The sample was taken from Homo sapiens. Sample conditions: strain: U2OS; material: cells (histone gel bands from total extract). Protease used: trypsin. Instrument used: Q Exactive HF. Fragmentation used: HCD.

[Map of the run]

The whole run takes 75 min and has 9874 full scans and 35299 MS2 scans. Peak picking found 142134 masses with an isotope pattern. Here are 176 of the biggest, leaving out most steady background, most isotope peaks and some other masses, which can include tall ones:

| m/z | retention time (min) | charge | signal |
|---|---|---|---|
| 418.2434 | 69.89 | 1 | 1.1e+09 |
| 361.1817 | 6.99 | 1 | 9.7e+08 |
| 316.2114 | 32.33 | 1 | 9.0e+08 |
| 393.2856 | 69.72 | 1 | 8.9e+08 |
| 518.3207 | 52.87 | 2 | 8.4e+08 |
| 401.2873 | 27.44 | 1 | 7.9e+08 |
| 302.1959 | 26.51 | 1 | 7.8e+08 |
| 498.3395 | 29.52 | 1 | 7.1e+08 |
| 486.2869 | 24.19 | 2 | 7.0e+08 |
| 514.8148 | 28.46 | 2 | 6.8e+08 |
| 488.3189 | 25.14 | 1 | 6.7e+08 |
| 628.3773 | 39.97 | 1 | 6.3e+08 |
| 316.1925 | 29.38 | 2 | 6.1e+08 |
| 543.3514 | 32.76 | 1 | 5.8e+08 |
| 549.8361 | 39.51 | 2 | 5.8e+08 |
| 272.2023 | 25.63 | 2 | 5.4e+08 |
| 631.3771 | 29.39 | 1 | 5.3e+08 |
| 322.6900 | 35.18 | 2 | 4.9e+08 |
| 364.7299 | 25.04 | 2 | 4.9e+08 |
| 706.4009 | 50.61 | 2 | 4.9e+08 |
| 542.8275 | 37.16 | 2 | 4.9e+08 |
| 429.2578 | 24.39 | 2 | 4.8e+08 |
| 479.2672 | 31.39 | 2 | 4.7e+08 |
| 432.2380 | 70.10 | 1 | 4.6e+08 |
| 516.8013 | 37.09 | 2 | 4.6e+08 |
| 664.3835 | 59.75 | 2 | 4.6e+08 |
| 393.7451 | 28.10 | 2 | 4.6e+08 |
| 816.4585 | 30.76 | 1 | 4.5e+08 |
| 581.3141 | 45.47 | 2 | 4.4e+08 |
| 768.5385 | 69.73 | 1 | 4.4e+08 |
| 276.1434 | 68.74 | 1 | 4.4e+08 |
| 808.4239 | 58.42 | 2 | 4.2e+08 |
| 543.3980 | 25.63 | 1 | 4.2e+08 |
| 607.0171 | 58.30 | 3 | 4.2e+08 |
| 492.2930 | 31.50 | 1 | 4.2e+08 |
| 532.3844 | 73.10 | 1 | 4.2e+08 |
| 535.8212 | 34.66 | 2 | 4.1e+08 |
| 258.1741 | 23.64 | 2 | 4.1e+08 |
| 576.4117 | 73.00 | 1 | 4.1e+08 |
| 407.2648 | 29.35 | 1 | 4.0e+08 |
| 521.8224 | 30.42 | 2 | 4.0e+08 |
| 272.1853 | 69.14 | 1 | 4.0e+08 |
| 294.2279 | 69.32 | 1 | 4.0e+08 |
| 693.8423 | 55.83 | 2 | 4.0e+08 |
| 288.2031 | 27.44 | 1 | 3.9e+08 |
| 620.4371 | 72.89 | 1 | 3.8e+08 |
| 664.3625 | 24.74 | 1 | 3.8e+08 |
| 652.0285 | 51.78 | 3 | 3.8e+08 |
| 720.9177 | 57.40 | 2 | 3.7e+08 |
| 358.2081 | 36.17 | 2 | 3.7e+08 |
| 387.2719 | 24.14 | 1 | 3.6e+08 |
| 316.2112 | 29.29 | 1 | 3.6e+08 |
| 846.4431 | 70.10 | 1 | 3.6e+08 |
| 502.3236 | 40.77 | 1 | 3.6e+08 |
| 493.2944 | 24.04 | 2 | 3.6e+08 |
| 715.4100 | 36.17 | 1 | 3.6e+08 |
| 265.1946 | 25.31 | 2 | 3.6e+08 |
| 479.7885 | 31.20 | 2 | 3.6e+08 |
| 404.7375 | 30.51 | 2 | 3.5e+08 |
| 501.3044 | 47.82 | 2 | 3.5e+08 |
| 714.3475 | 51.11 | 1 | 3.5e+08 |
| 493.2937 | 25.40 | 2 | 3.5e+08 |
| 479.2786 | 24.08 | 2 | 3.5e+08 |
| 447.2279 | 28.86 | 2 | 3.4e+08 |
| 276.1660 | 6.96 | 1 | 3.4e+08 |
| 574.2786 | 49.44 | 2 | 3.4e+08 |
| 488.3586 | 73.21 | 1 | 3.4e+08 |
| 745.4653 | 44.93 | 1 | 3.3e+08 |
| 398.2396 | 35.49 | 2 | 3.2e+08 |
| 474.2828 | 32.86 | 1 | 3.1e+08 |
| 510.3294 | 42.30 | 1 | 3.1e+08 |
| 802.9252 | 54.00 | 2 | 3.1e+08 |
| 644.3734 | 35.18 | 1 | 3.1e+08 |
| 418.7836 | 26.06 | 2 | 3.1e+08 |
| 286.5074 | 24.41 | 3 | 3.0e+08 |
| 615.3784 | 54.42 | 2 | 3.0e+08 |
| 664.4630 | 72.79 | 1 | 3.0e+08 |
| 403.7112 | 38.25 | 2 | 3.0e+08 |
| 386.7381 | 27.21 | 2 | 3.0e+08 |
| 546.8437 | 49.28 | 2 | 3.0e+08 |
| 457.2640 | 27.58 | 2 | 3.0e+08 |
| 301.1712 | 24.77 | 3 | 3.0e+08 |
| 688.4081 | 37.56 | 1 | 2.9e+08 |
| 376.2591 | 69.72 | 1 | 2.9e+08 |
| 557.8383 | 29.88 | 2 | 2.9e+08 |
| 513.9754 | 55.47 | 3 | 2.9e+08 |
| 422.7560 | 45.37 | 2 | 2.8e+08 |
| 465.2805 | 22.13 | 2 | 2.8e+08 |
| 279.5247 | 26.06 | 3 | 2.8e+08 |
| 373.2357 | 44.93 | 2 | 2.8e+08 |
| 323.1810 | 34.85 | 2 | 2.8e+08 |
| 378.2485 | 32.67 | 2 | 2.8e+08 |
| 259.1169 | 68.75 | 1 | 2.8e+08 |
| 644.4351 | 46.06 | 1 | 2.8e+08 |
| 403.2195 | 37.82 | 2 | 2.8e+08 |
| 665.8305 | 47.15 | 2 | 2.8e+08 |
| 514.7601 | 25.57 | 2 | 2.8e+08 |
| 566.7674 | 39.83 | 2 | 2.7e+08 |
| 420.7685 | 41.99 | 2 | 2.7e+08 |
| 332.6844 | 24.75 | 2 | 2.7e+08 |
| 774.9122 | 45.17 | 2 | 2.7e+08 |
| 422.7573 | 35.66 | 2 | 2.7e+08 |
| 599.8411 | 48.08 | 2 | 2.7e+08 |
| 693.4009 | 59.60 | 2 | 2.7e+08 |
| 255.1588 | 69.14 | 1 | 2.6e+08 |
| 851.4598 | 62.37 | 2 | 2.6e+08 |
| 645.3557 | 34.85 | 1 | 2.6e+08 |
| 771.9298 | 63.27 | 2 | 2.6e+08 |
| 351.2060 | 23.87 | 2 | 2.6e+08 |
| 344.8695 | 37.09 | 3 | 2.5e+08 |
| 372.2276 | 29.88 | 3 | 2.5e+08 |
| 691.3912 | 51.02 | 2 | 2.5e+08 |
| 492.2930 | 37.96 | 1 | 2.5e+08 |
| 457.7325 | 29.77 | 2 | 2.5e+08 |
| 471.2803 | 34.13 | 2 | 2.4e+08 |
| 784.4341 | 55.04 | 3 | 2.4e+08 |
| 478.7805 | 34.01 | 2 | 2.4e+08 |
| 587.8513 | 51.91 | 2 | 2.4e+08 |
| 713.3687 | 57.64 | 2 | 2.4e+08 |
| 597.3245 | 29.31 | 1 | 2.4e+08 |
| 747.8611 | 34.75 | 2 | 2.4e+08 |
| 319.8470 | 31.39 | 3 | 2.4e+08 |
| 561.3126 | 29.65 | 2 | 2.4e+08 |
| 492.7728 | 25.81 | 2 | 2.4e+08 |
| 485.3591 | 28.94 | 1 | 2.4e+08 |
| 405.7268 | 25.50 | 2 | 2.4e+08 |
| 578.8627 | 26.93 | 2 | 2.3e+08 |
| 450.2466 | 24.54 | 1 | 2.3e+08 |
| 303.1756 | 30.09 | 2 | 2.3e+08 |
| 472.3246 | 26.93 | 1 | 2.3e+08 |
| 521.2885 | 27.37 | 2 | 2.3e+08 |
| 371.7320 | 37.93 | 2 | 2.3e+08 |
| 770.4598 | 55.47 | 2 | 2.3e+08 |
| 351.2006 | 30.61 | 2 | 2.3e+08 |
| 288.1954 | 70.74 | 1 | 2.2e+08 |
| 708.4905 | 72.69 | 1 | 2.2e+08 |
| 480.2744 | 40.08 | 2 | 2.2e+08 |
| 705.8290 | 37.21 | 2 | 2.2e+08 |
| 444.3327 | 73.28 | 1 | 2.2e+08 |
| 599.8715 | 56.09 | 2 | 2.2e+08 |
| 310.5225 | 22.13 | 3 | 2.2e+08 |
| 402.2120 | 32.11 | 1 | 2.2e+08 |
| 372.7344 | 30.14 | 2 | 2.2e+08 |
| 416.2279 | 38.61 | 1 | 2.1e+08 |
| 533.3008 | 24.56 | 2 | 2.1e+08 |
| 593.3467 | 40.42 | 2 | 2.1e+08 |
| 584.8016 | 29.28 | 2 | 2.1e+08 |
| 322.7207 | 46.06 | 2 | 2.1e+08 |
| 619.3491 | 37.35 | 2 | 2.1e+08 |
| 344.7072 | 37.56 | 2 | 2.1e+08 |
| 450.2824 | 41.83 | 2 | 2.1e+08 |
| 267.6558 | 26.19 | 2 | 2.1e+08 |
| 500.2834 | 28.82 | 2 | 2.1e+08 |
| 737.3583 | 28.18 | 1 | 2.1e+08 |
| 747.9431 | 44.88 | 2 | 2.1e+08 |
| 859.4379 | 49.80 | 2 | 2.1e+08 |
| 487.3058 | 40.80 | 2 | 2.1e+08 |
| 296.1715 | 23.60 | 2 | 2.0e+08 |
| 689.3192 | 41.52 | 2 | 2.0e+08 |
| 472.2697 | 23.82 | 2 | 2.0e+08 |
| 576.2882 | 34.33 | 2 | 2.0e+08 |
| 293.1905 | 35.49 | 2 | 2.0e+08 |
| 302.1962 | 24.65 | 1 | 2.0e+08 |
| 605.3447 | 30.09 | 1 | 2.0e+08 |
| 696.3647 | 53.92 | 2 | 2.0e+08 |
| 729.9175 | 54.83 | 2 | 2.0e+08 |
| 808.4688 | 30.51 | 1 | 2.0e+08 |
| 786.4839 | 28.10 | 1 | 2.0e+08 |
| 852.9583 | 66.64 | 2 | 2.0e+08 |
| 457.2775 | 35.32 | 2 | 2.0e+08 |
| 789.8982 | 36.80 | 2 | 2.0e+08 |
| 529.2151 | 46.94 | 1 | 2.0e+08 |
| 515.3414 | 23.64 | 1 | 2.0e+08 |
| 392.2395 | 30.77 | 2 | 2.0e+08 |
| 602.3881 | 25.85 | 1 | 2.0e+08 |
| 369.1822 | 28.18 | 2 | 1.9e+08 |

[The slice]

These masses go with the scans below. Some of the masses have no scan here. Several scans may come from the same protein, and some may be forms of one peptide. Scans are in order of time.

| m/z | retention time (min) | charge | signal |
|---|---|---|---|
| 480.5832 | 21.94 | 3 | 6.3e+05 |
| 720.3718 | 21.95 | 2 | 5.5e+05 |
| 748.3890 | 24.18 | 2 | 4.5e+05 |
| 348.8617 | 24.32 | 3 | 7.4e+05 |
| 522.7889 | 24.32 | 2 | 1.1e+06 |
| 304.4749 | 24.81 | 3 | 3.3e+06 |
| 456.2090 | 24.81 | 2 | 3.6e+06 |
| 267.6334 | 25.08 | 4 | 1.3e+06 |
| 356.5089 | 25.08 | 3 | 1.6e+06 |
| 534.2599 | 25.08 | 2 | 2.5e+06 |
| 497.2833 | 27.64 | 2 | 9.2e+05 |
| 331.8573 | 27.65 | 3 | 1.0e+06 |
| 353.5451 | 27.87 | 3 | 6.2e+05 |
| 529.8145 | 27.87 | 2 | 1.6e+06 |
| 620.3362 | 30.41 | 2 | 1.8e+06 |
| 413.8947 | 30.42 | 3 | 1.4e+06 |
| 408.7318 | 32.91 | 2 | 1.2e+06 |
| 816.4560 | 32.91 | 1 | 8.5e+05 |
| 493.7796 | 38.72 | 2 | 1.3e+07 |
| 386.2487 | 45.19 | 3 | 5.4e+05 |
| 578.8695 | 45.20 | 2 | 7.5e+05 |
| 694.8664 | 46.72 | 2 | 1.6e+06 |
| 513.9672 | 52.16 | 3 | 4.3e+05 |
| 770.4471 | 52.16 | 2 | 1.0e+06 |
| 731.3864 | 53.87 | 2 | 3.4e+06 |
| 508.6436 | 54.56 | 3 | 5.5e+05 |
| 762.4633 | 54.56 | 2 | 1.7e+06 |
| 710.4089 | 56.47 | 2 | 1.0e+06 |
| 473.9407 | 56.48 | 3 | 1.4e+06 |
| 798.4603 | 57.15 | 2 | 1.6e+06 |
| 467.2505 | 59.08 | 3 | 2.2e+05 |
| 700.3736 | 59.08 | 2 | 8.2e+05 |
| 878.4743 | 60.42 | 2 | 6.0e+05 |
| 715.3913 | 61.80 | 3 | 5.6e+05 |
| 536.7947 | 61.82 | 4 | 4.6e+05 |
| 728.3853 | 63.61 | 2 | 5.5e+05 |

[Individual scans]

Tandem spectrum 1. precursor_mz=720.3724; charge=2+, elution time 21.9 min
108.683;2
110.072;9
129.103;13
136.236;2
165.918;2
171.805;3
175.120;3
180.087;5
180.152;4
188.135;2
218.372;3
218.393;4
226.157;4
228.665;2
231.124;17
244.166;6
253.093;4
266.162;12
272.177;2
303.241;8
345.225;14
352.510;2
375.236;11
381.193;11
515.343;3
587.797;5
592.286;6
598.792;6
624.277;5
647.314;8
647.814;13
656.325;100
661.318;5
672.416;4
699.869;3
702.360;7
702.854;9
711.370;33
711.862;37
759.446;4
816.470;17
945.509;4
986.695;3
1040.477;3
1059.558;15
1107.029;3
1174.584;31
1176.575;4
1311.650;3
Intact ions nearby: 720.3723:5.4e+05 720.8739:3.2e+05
Fragment annotation: 656.33 = y_12++, 711.86 = precursor-NH3++, 711.37 = precursor-H2O++, 1174.58 = y_11, 816.47 = y_8, 1059.56 = y_10, 647.81 = y_12-NH3++, 129.10 = y_1-H2O, 266.16 = b_2, 381.19 = b_3, 110.07 = H immonium, 647.31 = b_12++, 598.79 = b_11++, 244.17 = y_2, 587.80 = y_11++, 624.28 = b_5, 253.09 = HD internal, 759.45 = y_7, 672.42 = y_6, 945.51 = y_9, 226.16 = y_2-H2O, 1311.65 = y_12, 1040.48 = b_10
Shortlist:
1) KHDNEGSGSKRPK - high
From: X-ray repair cross-complementing protein 6 (XRCC6, P12956)

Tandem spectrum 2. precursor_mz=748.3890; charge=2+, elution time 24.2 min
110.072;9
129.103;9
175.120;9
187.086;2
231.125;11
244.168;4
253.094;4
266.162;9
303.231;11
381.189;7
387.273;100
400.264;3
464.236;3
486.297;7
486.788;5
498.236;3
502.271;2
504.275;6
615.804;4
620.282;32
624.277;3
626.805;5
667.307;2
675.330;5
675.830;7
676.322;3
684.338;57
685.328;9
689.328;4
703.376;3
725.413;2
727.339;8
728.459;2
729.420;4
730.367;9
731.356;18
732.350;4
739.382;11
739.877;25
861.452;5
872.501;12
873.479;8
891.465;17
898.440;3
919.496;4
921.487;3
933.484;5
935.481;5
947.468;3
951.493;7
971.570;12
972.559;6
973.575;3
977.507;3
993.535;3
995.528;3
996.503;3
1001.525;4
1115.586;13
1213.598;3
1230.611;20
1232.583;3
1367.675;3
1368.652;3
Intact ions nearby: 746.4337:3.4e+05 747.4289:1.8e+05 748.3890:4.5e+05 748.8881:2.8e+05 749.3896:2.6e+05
Relative to scan 1, the neutral mass is about 56.03 Da heavier. Recurring here: scan 1's b_2, b_3, b_5 and y_2. Moved by the same mass, divided by the ion's charge: that scan's b_11++ to 626.81, b_12++ to 675.33, y_8 to 872.50, y_9 to 1001.53, y_10 to 1115.59.
Fragment annotation: 684.34 = y_12++, 739.88 = precursor-NH3++, 1230.61 = y_11, 1115.59 = y_10, 872.50 = y_8, 739.38 = precursor-H2O++, 110.07 = H immonium, 129.10 = y_1-H2O, 266.16 = b_2, 675.83 = y_12-NH3++, 381.19 = b_3, 626.81 = b_11++, 675.33 = b_12++, 1001.53 = y_9, 615.80 = y_11++, 244.17 = y_2, 1367.68 = y_12, 1213.60 = y_11-NH3, 400.26 = y_3, 624.28 = b_5
Shortlist:
1) KHDNEGSGSK[Propionyl]RPK - medium
From: X-ray repair cross-complementing protein 6 (XRCC6, P12956), if the peptide is right

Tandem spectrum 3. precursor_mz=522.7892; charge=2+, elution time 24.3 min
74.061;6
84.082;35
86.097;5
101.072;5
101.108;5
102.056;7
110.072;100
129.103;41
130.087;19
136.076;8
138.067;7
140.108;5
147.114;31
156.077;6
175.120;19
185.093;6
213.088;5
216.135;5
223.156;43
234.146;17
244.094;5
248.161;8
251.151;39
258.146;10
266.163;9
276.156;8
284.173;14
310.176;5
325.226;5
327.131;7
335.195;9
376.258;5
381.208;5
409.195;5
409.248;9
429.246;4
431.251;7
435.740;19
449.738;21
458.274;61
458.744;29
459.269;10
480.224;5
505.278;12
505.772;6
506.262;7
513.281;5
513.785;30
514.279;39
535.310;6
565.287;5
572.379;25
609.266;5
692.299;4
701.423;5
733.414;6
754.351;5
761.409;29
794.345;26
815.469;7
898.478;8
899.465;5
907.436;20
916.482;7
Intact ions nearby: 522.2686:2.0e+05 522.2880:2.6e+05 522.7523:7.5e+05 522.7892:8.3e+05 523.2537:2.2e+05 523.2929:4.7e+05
Fragment annotation: 110.07 = H immonium, 223.16 = a_2, 129.10 = y_1-H2O, 251.15 = b_2, 514.28 = precursor-NH3++, 84.08 = K-NH3 immonium, 147.11 = y_1, 513.79 = precursor-H2O++, 761.41 = b_6, 449.74 = b_7++, 130.09 = y_1-NH3, 284.17 = y_2, 266.16 = y_2-H2O, 102.06 = E immonium, 733.41 = a_6, 535.31 = b_4, 101.11 = K immonium, 86.10 = L/I immonium, 101.07 = Q immonium, 381.21 = b_6++
Shortlist:
1) HLRQPEHK - fairly high
From: Gasdermin-D (GSDMD, P57764)
Another precursor seems to contribute: HLNDETTSK, 2+, precursor 522.75. Ions: 234.15 = y_2, 335.20 = y_3, 480.22 = b_4, 565.29 = y_5, 609.27 = b_5, 907.44 = y_8

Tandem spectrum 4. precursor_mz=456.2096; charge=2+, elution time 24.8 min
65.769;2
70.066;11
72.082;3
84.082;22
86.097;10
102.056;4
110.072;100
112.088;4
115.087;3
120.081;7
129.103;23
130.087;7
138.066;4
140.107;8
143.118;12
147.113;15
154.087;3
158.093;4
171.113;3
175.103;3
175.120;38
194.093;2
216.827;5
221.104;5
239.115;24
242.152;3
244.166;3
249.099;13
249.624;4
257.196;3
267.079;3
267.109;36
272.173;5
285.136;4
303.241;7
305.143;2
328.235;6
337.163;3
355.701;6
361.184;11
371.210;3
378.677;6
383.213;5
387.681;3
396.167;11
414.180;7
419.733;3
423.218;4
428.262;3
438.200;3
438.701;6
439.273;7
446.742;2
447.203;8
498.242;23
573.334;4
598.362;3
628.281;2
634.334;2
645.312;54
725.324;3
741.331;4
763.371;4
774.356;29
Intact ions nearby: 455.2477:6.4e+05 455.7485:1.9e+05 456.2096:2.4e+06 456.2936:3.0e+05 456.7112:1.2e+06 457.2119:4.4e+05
Fragment annotation: 110.07 = H immonium, 645.31 = y_5, 175.12 = y_1, 267.11 = b_2, 774.36 = y_6, 239.12 = a_2, 498.24 = y_4, 249.10 = b_2-H2O, 361.18 = y_3, 396.17 = b_3-H2O, 447.20 = precursor-H2O++, 414.18 = b_3, 120.08 = F immonium, 378.68 = y_6-H2O++, 102.06 = E immonium, 285.14 = FH internal, 112.09 = R-NH3 immonium, 249.62 = y_4++, 158.09 = y_1-NH3, 387.68 = y_6++, 628.28 = y_5-NH3
Shortlist:
1) HEFHGER - high
From: Septin-10 (SEPTIN10, Q9P0V9)

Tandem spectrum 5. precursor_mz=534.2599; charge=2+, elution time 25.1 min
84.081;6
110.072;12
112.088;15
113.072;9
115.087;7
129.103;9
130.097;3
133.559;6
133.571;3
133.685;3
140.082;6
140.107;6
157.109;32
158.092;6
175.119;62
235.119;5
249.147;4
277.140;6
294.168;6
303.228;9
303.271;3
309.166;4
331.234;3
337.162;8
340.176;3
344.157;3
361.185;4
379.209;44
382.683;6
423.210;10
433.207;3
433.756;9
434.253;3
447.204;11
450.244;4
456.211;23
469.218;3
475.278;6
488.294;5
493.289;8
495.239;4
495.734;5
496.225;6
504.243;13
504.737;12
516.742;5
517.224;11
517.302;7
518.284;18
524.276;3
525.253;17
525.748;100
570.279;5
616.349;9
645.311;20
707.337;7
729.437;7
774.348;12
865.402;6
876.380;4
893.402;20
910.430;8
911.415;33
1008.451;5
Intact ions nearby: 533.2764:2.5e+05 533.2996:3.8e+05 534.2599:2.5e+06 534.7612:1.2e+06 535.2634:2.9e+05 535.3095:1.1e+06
Against scan 4, the neutral mass is about 156.10 Da heavier. The peaks in common include scan 4's y_1, y_3, y_5 and y_6. Shifted by that mass: that scan's b_2 to 423.21 (b_3 here), b_3 to 570.28 (b_4 here).
Fragment annotation: 525.75 = precursor-NH3++, 175.12 = y_1, 911.42 = y_7, 157.11 = y_1-H2O, 456.21 = y_7++, 645.31 = y_5, 893.40 = b_7, 525.25 = precursor-H2O++, 112.09 = R-NH3 immonium, 110.07 = H immonium, 774.35 = y_6, 447.20 = b_7++, 423.21 = b_3, 707.34 = b_5, 382.68 = b_6++, 865.40 = a_7, 294.17 = b_2, 158.09 = y_1-NH3, 277.14 = b_2-NH3, 570.28 = b_4, 876.38 = b_7-NH3, 361.19 = y_3, 344.16 = y_3-NH3
Shortlist:
1) RHEFHGER - high
From: Septin-10 (SEPTIN10, Q9P0V9)
Another precursor seems to contribute: AGAHLQGGAKR, 2+, precursor 533.30. Ions: 337.16 = b_4, 450.24 = b_5, 488.29 = y_5, 616.35 = y_6, 729.44 = y_7

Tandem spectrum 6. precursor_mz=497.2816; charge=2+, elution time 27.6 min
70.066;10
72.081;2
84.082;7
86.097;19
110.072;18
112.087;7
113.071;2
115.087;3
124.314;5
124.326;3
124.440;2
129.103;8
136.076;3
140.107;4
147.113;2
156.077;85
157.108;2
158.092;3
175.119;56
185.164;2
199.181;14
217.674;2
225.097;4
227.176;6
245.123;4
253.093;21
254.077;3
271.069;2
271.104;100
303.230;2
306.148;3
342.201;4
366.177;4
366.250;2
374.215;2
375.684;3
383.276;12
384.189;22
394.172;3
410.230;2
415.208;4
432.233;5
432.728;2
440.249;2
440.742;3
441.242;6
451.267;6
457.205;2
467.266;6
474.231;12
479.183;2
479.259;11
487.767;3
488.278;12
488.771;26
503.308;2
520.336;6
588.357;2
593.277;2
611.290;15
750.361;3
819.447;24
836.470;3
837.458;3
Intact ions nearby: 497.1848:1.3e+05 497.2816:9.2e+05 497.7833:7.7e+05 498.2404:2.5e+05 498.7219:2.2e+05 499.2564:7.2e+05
Fragment annotation: 175.12 = y_1, 488.77 = precursor-NH3++, 819.45 = b_7, 86.10 = L/I immonium, 110.07 = H immonium, 611.29 = y_5, 199.18 = a_2, 383.28 = b_3, 474.23 = y_4, 488.28 = precursor-H2O++, 70.07 = P immonium, 112.09 = R-NH3 immonium, 520.34 = b_4, 227.18 = b_2, 432.23 = y_7-NH3++, 375.68 = y_6-NH3++, 306.15 = y_5++, 750.36 = y_6-NH3, 158.09 = y_1-NH3, 440.74 = y_7++, 503.31 = b_4-NH3, 457.21 = y_4-NH3, 157.11 = y_1-H2O, 593.28 = y_5-H2O, 366.25 = b_3-NH3, 410.23 = b_7++
Shortlist:
1) LLRHPSDR - fairly high
From: NudC domain-containing protein 3 (NUDCD3, Q8IVD9)

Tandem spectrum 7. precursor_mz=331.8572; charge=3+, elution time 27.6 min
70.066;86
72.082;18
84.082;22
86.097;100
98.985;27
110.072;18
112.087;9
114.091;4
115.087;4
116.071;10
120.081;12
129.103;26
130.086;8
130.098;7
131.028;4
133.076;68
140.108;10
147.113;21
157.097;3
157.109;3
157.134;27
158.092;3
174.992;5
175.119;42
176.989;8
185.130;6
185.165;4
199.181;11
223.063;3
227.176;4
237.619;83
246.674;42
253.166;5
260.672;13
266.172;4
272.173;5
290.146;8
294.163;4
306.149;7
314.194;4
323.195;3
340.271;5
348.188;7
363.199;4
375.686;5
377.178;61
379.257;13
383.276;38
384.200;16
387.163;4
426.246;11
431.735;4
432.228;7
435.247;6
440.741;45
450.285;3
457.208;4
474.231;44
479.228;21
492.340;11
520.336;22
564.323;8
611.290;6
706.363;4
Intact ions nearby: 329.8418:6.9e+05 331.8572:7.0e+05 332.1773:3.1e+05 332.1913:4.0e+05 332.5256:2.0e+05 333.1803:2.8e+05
The same neutral mass as scan 6, at another charge and at about the same time. Recurring here: that scan's b_2, b_3, b_4, y_1, y_4, y_5, y_5++ and y_7++.
Fragment annotation: 86.10 = L/I immonium, 70.07 = P immonium, 237.62 = y_4++, 377.18 = y_3, 440.74 = y_7++, 474.23 = y_4, 175.12 = y_1, 383.28 = b_3, 520.34 = b_4, 110.07 = H immonium, 384.20 = y_6++, 260.67 = b_4++, 199.18 = a_2, 492.34 = a_4, 112.09 = R-NH3 immonium, 290.15 = y_2, 432.23 = y_7-NH3++, 306.15 = y_5++, 611.29 = y_5, 375.69 = y_6-NH3++, 431.74 = y_7-H2O++, 457.21 = y_4-NH3, 294.16 = y_7+++, 227.18 = b_2, 157.11 = y_1-H2O, 158.09 = y_1-NH3
Shortlist:
1) LLRHPSDR - high
From: NudC domain-containing protein 3 (NUDCD3, Q8IVD9)

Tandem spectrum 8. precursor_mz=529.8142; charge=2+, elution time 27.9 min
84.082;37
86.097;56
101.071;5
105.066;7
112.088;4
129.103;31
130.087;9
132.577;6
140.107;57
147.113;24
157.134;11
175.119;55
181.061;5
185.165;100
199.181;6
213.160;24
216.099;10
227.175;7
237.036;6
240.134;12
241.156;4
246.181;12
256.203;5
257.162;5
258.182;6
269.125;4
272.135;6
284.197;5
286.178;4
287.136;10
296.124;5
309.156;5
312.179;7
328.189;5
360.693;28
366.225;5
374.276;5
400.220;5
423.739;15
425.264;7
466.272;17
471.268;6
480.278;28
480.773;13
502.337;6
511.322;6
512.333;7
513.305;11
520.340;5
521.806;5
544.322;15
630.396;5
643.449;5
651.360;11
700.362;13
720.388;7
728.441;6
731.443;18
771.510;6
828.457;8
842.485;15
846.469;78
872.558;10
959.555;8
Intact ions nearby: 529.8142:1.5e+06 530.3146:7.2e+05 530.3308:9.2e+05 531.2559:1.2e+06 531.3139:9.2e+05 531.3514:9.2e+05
Fragment annotation: 185.17 = a_2, 846.47 = y_7, 86.10 = L/I immonium, 84.08 = K-NH3 immonium, 129.10 = y_1-H2O, 480.28 = y_8++, 147.11 = y_1, 213.16 = b_2, 731.44 = y_6, 423.74 = y_7++, 246.18 = y_2, 130.09 = y_1-NH3, 828.46 = y_7-H2O, 959.56 = y_8, 502.34 = y_4, 101.07 = Q immonium, 328.19 = b_3, 366.23 = y_6++, 374.28 = y_3, 630.40 = y_5, 257.16 = QK internal
Shortlist:
1) VIDTQQKVK - high
From: Prefoldin subunit 1 (PFDN1, O60925)

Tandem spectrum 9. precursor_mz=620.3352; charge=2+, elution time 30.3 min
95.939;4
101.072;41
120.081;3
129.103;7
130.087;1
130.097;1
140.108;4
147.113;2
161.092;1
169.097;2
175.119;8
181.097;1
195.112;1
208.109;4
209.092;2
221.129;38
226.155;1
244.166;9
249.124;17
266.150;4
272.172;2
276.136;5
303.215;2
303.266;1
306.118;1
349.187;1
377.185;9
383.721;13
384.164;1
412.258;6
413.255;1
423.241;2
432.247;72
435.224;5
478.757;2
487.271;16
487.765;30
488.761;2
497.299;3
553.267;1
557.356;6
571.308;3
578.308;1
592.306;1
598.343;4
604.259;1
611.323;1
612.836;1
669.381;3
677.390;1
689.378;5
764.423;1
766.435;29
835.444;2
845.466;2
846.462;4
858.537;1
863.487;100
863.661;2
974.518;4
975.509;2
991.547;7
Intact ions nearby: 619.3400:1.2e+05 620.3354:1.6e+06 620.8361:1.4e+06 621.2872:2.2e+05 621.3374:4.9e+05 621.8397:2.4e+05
Fragment annotation: 863.49 = y_8, 432.25 = y_8++, 101.07 = Q immonium, 221.13 = a_2, 487.77 = y_9-NH3++, 766.44 = y_7, 249.12 = b_2, 487.27 = y_9-H2O++, 383.72 = y_7++, 377.19 = b_3, 175.12 = y_1, 991.55 = y_9, 276.14 = FQ internal, 598.34 = y_5, 974.52 = y_9-NH3, 266.15 = PPA internal, 846.46 = y_8-NH3, 497.30 = y_4, 669.38 = y_6, 120.08 = F immonium, 303.22 = y_2, 169.10 = PA internal, 349.19 = a_3, 195.11 = PP internal
Shortlist:
1) TFQPPATGHKR - high
From: Gasdermin-D (GSDMD, P57764)

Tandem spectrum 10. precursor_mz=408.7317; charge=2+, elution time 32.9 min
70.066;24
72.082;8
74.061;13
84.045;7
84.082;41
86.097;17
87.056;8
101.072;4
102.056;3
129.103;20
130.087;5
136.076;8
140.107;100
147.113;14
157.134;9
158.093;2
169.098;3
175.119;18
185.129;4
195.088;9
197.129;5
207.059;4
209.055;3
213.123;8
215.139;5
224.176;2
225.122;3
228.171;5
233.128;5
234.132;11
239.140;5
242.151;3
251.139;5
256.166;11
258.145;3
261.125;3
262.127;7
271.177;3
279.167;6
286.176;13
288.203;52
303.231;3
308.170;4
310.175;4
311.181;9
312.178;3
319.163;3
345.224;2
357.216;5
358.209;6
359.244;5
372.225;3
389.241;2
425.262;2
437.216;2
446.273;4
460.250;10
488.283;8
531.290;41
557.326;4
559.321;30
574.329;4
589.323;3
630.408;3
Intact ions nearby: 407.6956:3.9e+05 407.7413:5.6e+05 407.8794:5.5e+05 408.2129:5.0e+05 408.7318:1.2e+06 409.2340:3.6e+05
Fragment annotation: 288.20 = y_2, 531.29 = y_5, 175.12 = y_1, 86.10 = L/I immonium, 74.06 = a_1, 286.18 = b_2, 460.25 = y_4, 358.21 = y_6++, 357.22 = b_3, 271.18 = y_2-NH3, 158.09 = y_1-NH3
Shortlist:
1) TK[Propionyl]AGDLR - fairly high
From: X-ray repair cross-complementing protein 6 (XRCC6, P12956)

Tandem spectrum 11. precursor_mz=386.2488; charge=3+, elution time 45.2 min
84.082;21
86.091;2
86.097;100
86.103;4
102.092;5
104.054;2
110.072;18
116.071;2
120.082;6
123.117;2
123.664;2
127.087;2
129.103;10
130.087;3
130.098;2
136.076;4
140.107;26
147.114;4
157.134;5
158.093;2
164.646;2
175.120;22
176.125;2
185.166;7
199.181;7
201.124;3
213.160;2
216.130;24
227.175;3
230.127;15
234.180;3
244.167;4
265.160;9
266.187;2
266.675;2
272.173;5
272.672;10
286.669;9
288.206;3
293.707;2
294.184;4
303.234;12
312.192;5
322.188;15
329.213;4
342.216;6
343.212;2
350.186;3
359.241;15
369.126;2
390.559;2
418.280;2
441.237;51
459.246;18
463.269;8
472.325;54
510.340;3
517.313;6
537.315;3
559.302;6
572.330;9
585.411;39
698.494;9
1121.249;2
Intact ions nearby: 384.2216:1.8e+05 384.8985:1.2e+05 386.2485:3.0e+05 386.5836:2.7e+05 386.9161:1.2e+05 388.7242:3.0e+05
Fragment annotation: 86.10 = L/I immonium, 472.33 = y_3, 441.24 = b_3-H2O, 585.41 = y_4, 175.12 = y_1, 110.07 = H immonium, 459.25 = b_3, 230.13 = b_3++, 322.19 = b_2, 359.24 = y_2, 572.33 = b_4, 286.67 = b_4++, 698.49 = y_5, 199.18 = LL-CO internal, 342.22 = y_2-NH3, 510.34 = y_7++, 227.18 = LL internal, 343.21 = b_5++, 158.09 = y_1-NH3, 418.28 = y_6++
Shortlist:
1) HK[Propionyl]HLLIK[Propionyl]R - fairly high
From: Dynactin subunit 4 (DCTN4, Q9UJW0)

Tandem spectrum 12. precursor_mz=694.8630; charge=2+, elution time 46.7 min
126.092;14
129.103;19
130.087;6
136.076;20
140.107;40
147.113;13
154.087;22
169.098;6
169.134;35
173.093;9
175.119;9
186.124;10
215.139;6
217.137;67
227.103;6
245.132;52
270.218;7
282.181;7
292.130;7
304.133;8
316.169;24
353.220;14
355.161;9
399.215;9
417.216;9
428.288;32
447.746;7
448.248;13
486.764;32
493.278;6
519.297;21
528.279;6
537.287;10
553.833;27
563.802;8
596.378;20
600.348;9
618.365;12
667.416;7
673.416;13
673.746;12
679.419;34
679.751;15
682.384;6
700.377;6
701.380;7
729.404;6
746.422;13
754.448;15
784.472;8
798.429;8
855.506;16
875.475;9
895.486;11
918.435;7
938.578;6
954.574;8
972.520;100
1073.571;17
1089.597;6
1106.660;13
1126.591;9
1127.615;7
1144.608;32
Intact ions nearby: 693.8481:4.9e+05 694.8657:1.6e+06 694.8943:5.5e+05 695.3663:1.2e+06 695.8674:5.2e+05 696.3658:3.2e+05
Fragment annotation: 972.52 = y_8, 217.14 = a_2, 245.13 = b_2, 1144.61 = y_10, 486.76 = y_8++, 316.17 = b_3, 519.30 = y_4, 129.10 = y_1-H2O, 1073.57 = y_9, 746.42 = y_6, 147.11 = y_1, 618.37 = y_5, 537.29 = y_9++, 173.09 = AT internal, 1126.59 = y_10-H2O, 417.22 = b_4, 875.48 = y_7, 355.16 = PEQ internal, 563.80 = y_10-H2O++, 304.13 = MAT internal, 227.10 = PE internal, 528.28 = y_9-H2O++, 130.09 = y_1-NH3, 729.40 = y_6-NH3
Shortlist:
1) IMATPEQVGK[Propionyl]MK - fairly high
From: X-ray repair cross-complementing protein 6 (XRCC6, P12956)

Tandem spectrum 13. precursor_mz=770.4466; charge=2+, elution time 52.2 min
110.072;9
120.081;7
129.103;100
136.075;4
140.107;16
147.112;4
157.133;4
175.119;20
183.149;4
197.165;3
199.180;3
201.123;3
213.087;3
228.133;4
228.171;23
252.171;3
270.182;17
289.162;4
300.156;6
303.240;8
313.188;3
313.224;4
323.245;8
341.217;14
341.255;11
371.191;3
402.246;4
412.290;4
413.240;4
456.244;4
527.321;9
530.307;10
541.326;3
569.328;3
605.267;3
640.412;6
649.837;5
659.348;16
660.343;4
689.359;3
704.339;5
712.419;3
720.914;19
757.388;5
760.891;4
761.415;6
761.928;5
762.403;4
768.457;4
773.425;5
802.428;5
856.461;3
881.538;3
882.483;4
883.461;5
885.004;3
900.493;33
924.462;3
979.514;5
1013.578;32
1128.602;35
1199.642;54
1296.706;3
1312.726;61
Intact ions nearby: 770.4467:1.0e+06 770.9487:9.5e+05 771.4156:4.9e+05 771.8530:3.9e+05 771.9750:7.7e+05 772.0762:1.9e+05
Fragment annotation: 1312.73 = y_11, 1199.64 = y_10, 1128.60 = y_9, 900.49 = y_7, 1013.58 = y_8, 228.17 = b_2, 175.12 = y_1, 720.91 = y_12++, 659.35 = y_5, 341.26 = b_3, 530.31 = y_4, 527.32 = b_5, 323.25 = b_3-H2O, 300.16 = LAD internal, 640.41 = b_6, 883.46 = y_7-NH3, 761.93 = precursor-NH3++, 412.29 = b_4, 289.16 = y_2, 313.22 = KLA internal, 882.48 = y_7-H2O, 413.24 = LADI internal, 768.46 = b_7, 228.13 = LN internal, 402.25 = y_3, 371.19 = QIE internal, 881.54 = b_8
Shortlist:
1) VKLADIQIEQLNR - high
From: Prefoldin subunit 1 (PFDN1, O60925)

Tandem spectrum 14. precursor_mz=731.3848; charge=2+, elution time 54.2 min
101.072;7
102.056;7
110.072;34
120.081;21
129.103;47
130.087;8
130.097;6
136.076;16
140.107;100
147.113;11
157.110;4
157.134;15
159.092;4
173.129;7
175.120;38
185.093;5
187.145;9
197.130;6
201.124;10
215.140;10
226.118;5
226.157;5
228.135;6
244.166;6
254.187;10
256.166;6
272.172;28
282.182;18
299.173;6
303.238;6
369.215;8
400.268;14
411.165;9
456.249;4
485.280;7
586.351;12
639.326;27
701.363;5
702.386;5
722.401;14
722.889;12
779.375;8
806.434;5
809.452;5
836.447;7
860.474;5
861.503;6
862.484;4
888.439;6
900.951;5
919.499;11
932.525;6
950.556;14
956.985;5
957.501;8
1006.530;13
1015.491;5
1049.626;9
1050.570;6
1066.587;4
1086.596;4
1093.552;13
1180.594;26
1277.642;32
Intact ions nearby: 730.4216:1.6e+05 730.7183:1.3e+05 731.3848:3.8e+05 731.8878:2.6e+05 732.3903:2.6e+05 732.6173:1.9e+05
Fragment annotation: 175.12 = y_1, 1277.64 = y_10, 272.17 = y_2, 639.33 = y_10++, 1180.59 = y_9, 120.08 = F immonium, 282.18 = b_2, 157.13 = a_1, 400.27 = y_3, 1006.53 = y_7, 1093.55 = y_8, 586.35 = y_4, 919.50 = y_6, 254.19 = a_2, 369.22 = b_3, 159.09 = W immonium, 456.25 = b_4, 157.11 = y_1-H2O
Shortlist:
1) K[Propionyl]PSSSWFWKPR - fairly high
From: Gasdermin-D (GSDMD, P57764)

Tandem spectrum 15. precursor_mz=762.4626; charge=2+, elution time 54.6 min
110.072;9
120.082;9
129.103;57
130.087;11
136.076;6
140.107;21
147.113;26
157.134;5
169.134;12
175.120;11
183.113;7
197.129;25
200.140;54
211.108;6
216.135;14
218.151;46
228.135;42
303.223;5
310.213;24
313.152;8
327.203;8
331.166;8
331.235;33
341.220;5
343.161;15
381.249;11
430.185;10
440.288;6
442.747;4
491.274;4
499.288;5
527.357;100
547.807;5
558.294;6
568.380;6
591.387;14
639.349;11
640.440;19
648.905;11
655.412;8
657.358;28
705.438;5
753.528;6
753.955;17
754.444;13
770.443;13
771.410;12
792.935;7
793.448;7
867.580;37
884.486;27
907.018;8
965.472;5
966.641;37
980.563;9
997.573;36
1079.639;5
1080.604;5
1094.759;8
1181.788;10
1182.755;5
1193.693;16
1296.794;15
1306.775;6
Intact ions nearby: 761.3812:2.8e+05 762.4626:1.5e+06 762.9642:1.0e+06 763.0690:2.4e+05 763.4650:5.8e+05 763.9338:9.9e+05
Fragment annotation: 527.36 = y_5, 129.10 = y_1-H2O, 200.14 = a_2, 218.15 = y_2, 228.14 = b_2, 867.58 = y_8, 966.64 = y_9, 997.57 = b_9, 331.24 = y_3, 657.36 = b_6, 884.49 = b_8, 147.11 = y_1, 197.13 = PV internal, 310.21 = IPV internal, 640.44 = y_6, 753.96 = precursor-NH3++, 1193.69 = b_11, 343.16 = b_3, 1296.79 = y_12, 591.39 = y_11++, 216.14 = SK internal, 169.13 = PV-CO internal, 771.41 = b_7, 130.09 = y_1-NH3, 381.25 = PVIA internal, 639.35 = b_6-H2O, 648.91 = y_12++, 327.20 = VNI internal, 1306.78 = b_12, 753.53 = y_7, 440.29 = VNII internal, 558.29 = b_5, 211.11 = b_2-NH3, 705.44 = y_13++, 341.22 = NII internal, 499.29 = b_9++, 442.75 = b_8++
Shortlist:
1) NLDSKVNIIPVIAK - high
From: Septin-10 (SEPTIN10, Q9P0V9)

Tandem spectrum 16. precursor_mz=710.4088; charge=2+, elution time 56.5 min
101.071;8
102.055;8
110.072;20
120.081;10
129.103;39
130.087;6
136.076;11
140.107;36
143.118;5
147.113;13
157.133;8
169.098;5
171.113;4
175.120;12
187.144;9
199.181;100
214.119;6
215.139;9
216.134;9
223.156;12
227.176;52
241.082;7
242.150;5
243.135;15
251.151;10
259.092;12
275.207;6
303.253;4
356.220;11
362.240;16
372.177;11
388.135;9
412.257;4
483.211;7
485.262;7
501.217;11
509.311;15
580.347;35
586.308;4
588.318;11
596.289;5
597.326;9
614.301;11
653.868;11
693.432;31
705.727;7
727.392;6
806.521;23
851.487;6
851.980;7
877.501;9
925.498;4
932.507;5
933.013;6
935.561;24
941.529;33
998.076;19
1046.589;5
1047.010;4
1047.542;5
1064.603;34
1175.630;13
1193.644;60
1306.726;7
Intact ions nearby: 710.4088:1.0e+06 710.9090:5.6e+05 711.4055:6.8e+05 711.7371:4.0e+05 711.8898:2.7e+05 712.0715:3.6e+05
Fragment annotation: 199.18 = a_2, 1193.64 = y_10, 227.18 = b_2, 129.10 = y_1-H2O, 580.35 = y_5, 1064.60 = y_9, 693.43 = y_6, 935.56 = y_8, 806.52 = y_7, 362.24 = y_3, 509.31 = y_4, 243.14 = LE internal, 147.11 = y_1, 1175.63 = y_10-H2O, 259.09 = EE internal, 588.32 = y_10-H2O++, 501.22 = LEEE internal, 614.30 = b_5, 653.87 = y_11++, 356.22 = b_3, 372.18 = LEE internal, 120.08 = F immonium, 216.13 = SK internal, 388.14 = EEE internal, 215.14 = LE-CO internal, 597.33 = y_10++, 102.06 = E immonium, 1306.73 = y_11, 485.26 = b_4, 241.08 = EE-H2O internal, 727.39 = b_6, 130.09 = y_1-NH3, 275.21 = y_2, 1046.59 = y_9-H2O, 596.29 = b_5-H2O, 586.31 = a_5
Shortlist:
1) LLEEEIIAFSKK - high
From: Septin-10 (SEPTIN10, Q9P0V9)

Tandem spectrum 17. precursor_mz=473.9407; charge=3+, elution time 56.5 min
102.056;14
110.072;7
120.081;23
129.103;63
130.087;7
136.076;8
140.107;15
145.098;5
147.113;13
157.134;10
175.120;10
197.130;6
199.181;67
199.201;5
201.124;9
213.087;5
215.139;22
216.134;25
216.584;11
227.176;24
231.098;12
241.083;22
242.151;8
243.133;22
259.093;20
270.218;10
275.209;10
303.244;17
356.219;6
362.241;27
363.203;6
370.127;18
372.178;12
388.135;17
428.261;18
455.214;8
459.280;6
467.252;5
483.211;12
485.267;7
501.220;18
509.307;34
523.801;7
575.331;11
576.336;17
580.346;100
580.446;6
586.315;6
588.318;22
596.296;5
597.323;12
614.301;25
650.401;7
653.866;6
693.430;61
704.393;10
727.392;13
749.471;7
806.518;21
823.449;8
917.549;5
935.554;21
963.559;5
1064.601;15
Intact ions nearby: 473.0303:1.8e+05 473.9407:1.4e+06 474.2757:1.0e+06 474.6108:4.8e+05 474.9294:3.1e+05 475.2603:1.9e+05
Same neutral mass as scan 16, in a different charge state and at about the same time. Recurring here: scan 16's y_4, y_5, y_6, y_7, y_8, y_9, y_10++ and y_11++.
Fragment annotation: 580.35 = y_5, 199.18 = a_2, 129.10 = y_1-H2O, 693.43 = y_6, 509.31 = y_4, 362.24 = y_3, 216.13 = SK internal, 614.30 = b_5, 227.18 = b_2, 120.08 = F immonium, 215.14 = LE-CO internal, 588.32 = y_10-H2O++, 243.13 = LE internal, 241.08 = EE-H2O internal, 806.52 = y_7, 935.55 = y_8, 259.09 = EE internal, 501.22 = LEEE internal, 370.13 = EEE-H2O internal, 388.14 = EEE internal, 1064.60 = y_9, 102.06 = E immonium, 727.39 = b_6, 147.11 = y_1, 372.18 = LEE internal, 231.10 = EE-CO internal, 597.32 = y_10++, 275.21 = y_2, 130.09 = y_1-NH3, 523.80 = y_9-H2O++, 485.27 = b_4, 459.28 = y_8-H2O++, 356.22 = b_3, 653.87 = y_11++, 363.20 = FSK internal, 917.55 = y_8-H2O, 467.25 = b_4-H2O, 596.30 = b_5-H2O
Shortlist:
1) LLEEEIIAFSKK - high
From: Septin-10 (SEPTIN10, Q9P0V9)

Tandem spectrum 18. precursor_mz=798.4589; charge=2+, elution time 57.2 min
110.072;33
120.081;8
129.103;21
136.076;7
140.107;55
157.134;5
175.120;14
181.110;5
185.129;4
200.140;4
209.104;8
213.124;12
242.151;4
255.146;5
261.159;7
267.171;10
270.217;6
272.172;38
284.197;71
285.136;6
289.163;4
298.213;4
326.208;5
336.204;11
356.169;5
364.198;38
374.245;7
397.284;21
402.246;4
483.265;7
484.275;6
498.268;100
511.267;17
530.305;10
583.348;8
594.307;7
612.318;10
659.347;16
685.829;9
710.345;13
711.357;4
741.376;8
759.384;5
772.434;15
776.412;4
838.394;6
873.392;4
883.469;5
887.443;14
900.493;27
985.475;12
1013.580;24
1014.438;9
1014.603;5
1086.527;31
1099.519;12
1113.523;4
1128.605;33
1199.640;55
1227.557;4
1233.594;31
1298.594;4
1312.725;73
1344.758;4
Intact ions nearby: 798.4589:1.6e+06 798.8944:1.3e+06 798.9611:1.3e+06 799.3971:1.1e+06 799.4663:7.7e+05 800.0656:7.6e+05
Relative to scan 13, this peptide measures about 56.02 Da heavier. The peaks in common include scan 13's y_3, y_4, y_5, y_7, y_8, y_9, y_10 and y_11. Shifted by that mass: that scan's b_2 to 284.20, b_3 to 397.28, b_5 to 583.35.
Fragment annotation: 1312.73 = y_11, 284.20 = b_2, 1199.64 = y_10, 1128.61 = y_9, 900.49 = y_7, 1013.58 = y_8, 397.28 = b_3, 659.35 = y_5, 772.43 = y_6, 175.12 = y_1, 530.31 = y_4, 267.17 = b_2-NH3, 583.35 = b_5, 484.28 = K[Propionyl]LAD internal, 883.47 = y_7-NH3, 289.16 = y_2, 402.25 = y_3
Shortlist:
1) VK[Propionyl]LADIQIEQLNR - fairly high
From: Prefoldin subunit 1 (PFDN1, O60925)

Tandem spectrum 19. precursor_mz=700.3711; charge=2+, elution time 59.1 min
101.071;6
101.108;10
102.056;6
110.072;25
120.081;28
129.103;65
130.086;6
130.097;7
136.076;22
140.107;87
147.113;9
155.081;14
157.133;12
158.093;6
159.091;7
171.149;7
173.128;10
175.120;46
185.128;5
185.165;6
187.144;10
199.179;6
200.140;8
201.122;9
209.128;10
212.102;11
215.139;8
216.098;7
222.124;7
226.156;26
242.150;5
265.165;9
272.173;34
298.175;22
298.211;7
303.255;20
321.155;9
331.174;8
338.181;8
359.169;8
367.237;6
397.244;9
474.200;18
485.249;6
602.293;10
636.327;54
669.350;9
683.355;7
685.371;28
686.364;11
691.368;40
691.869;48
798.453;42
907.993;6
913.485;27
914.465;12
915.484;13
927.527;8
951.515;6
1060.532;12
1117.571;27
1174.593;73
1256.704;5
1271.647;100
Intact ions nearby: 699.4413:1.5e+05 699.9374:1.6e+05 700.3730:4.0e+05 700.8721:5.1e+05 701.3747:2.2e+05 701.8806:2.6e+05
Fragment annotation: 1271.65 = y_11, 1174.59 = y_10, 636.33 = y_11++, 691.87 = precursor-NH3++, 175.12 = y_1, 798.45 = y_6, 691.37 = precursor-H2O++, 120.08 = F immonium, 685.37 = y_5, 913.49 = y_7, 1117.57 = y_9, 226.16 = b_2, 136.08 = Y immonium, 474.20 = PGGFD internal, 155.08 = PG internal, 915.48 = b_9, 212.10 = PGG internal, 602.29 = b_6, 209.13 = b_2-NH3, 173.13 = IS-CO internal, 101.11 = a_1, 201.12 = IS internal, 265.17 = b_3-H2O, 321.16 = y_2-NH3, 338.18 = y_2, 485.25 = y_3, 158.09 = y_1-NH3
Shortlist:
1) KPGGFDISLFYR - high
From: X-ray repair cross-complementing protein 6 (XRCC6, P12956)

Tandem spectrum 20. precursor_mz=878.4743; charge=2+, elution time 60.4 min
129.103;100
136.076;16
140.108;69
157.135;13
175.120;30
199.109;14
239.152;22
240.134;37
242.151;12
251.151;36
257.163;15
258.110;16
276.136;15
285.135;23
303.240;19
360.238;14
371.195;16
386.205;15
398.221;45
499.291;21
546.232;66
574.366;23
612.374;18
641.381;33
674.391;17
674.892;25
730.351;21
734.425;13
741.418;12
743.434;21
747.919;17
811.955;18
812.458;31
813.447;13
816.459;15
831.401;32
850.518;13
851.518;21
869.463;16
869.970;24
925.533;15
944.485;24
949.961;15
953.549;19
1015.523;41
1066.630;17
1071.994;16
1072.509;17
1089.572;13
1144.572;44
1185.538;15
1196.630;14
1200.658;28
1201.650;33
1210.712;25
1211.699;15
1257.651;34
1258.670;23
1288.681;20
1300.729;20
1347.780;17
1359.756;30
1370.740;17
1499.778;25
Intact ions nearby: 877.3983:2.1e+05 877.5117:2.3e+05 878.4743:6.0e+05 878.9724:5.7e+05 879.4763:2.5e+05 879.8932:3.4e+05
Fragment annotation: 546.23 = y_4, 398.22 = b_7-NH3++, 1144.57 = y_9, 1015.52 = y_8, 240.13 = b_2-NH3, 1257.65 = y_10, 831.40 = y_6, 812.46 = b_7, 1499.78 = y_12, 1210.71 = b_10, 674.89 = b_11++ isotope, 869.97 = precursor-NH3++, 944.49 = y_7, 285.14 = HF internal, 239.15 = b_2-H2O, 730.35 = y_5, 499.29 = b_4, 811.96 = b_13++, 612.37 = b_5, 674.39 = b_11++, 1370.74 = y_11, 1347.78 = b_11, 747.92 = b_12++, 258.11 = QE internal, 371.20 = QEL internal, 869.46 = precursor-H2O++, 386.21 = b_3, 276.14 = FQ internal, 257.16 = b_2, 925.53 = b_8, 741.42 = b_6
Shortlist:
1) KQELLEALTK[Propionyl]HFQD - fairly high
From: X-ray repair cross-complementing protein 6 (XRCC6, P12956)

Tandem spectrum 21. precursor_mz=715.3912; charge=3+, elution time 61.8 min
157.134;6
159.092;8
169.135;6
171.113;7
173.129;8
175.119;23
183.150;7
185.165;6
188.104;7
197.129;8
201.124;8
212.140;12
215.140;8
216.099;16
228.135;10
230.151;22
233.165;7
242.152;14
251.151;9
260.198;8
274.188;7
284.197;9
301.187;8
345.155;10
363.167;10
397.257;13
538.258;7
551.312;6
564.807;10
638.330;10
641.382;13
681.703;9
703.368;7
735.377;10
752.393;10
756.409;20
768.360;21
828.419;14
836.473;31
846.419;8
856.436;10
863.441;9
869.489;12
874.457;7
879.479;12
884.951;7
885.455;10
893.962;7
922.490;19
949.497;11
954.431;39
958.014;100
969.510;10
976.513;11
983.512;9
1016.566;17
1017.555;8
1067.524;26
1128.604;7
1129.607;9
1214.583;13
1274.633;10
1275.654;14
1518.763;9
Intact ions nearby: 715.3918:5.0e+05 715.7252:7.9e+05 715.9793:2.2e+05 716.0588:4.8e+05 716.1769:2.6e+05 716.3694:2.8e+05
Fragment annotation: 958.01 = y_17++, 836.47 = y_14++, 230.15 = b_2, 756.41 = y_6, 922.49 = y_16++, 1016.57 = y_8, 1275.65 = b_12, 397.26 = y_3, 641.38 = y_5, 869.49 = y_7, 212.14 = b_2-H2O, 949.50 = y_17-NH3++, 638.33 = b_12++, 752.39 = b_14++, 885.46 = y_15-NH3++, 564.81 = b_11++, 1129.61 = b_11 isotope, 251.15 = HL internal, 260.20 = y_2, 301.19 = b_3, 874.46 = b_16++, 171.11 = GI internal, 1128.60 = b_11
Shortlist:
1) TKAGDLRDTGIFLDLMHLK - high
From: X-ray repair cross-complementing protein 6 (XRCC6, P12956)

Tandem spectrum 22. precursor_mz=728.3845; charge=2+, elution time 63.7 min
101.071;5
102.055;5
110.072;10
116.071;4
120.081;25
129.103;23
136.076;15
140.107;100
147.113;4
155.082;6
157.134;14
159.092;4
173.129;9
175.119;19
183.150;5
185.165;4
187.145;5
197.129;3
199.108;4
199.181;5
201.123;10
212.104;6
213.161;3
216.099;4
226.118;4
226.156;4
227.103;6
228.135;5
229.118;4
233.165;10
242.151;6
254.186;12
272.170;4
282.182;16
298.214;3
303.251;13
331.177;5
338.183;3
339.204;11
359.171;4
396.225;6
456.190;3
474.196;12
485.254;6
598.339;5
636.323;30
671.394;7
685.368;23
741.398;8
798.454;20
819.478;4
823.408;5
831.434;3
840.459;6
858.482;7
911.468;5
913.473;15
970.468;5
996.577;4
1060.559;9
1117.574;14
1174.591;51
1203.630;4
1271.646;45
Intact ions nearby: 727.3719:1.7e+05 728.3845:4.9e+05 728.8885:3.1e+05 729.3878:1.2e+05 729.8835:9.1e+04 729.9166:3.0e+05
Compared with scan 19, this peptide measures about 56.03 Da heavier. Shared peaks include that scan's y_3, y_5, y_6, y_7, y_9, y_10, y_11 and y_11++. Shifted by that mass: that scan's b_2 to 282.18.
Fragment annotation: 1174.59 = y_10, 1271.65 = y_11, 636.32 = y_11++, 120.08 = F immonium, 685.37 = y_5, 798.45 = y_6, 175.12 = y_1, 282.18 = b_2, 136.08 = Y immonium, 913.47 = y_7, 157.13 = a_1, 1117.57 = y_9, 254.19 = a_2, 474.20 = PGGFD internal, 339.20 = b_3, 201.12 = IS internal, 173.13 = IS-CO internal, 212.10 = PGG internal, 155.08 = PG internal, 485.25 = y_3, 396.23 = b_4, 598.34 = y_4, 229.12 = DI internal, 359.17 = PGGF internal, 338.18 = y_2
Shortlist:
1) K[Propionyl]PGGFDISLFYR - fairly high
From: X-ray repair cross-complementing protein 6 (XRCC6, P12956)

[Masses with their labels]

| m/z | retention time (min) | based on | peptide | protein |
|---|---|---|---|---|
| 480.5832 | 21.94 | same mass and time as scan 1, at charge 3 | KHDNEGSGSKRPK | XRCC6 |
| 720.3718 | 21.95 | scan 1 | KHDNEGSGSKRPK | XRCC6 |
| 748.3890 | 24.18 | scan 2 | KHDNEGSGSK[Propionyl]RPK (uncertain) | XRCC6, if the peptide is right |
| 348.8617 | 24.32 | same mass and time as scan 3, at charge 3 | HLRQPEHK | GSDMD |
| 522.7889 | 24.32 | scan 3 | HLRQPEHK | GSDMD |
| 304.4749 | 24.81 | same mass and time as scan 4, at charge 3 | HEFHGER | SEPTIN10 |
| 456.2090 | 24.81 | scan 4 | HEFHGER | SEPTIN10 |
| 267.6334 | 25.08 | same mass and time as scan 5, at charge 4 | RHEFHGER | SEPTIN10 |
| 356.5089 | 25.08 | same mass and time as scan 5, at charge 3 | RHEFHGER | SEPTIN10 |
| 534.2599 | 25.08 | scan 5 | RHEFHGER | SEPTIN10 |
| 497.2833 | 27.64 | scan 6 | LLRHPSDR | NUDCD3 |
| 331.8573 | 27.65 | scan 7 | LLRHPSDR | NUDCD3 |
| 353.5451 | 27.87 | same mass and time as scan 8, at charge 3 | VIDTQQKVK | PFDN1 |
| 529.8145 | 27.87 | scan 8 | VIDTQQKVK | PFDN1 |
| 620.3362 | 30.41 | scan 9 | TFQPPATGHKR | GSDMD |
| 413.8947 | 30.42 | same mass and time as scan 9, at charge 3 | TFQPPATGHKR | GSDMD |
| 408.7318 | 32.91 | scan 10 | TK[Propionyl]AGDLR | XRCC6 |
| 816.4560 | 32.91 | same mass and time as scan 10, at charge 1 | TK[Propionyl]AGDLR | XRCC6 |
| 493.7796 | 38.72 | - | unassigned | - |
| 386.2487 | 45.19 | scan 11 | HK[Propionyl]HLLIK[Propionyl]R | DCTN4 |
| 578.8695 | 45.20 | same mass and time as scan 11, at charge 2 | HK[Propionyl]HLLIK[Propionyl]R | DCTN4 |
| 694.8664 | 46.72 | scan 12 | IMATPEQVGK[Propionyl]MK | XRCC6 |
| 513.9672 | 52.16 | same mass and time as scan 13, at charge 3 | VKLADIQIEQLNR | PFDN1 |
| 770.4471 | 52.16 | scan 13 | VKLADIQIEQLNR | PFDN1 |
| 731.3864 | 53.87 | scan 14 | K[Propionyl]PSSSWFWKPR | GSDMD |
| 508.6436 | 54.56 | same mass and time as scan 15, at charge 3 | NLDSKVNIIPVIAK | SEPTIN10 |
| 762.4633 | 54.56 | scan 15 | NLDSKVNIIPVIAK | SEPTIN10 |
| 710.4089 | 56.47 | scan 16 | LLEEEIIAFSKK | SEPTIN10 |
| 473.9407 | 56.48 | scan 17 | LLEEEIIAFSKK | SEPTIN10 |
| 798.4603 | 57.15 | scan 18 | VK[Propionyl]LADIQIEQLNR | PFDN1 |
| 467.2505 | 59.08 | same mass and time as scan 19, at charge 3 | KPGGFDISLFYR | XRCC6 |
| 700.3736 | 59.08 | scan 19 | KPGGFDISLFYR | XRCC6 |
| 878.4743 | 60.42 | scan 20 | KQELLEALTK[Propionyl]HFQD | XRCC6 |
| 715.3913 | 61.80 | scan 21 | TKAGDLRDTGIFLDLMHLK | XRCC6 |
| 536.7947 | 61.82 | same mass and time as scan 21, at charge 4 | TKAGDLRDTGIFLDLMHLK | XRCC6 |
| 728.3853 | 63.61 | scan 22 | K[Propionyl]PGGFDISLFYR | XRCC6 |

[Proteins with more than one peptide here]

- Scans 1, 10, 12, 19, 20, 21 and 22: 6 peptides of X-ray repair cross-complementing protein 6 (XRCC6, P12956). These scans cover residues 188-218, 452-463, 544-556 and 596-609 of its 609 residues. Scan 2 may belong here too.
- Scans 3, 9 and 14: 3 peptides of Gasdermin-D (GSDMD, P57764). These scans cover residues 43-53, 138-145 and 239-249 of its 484 residues.
- Scans 4, 5, 15, 16 and 17: 4 peptides of Septin-10 (SEPTIN10, Q9P0V9). These scans cover residues 196-209, 352-359 and 412-423 of its 454 residues.
- Scans 8, 13 and 18: 2 peptides of Prefoldin subunit 1 (PFDN1, O60925). These scans cover residues 20-39 of its 122 residues.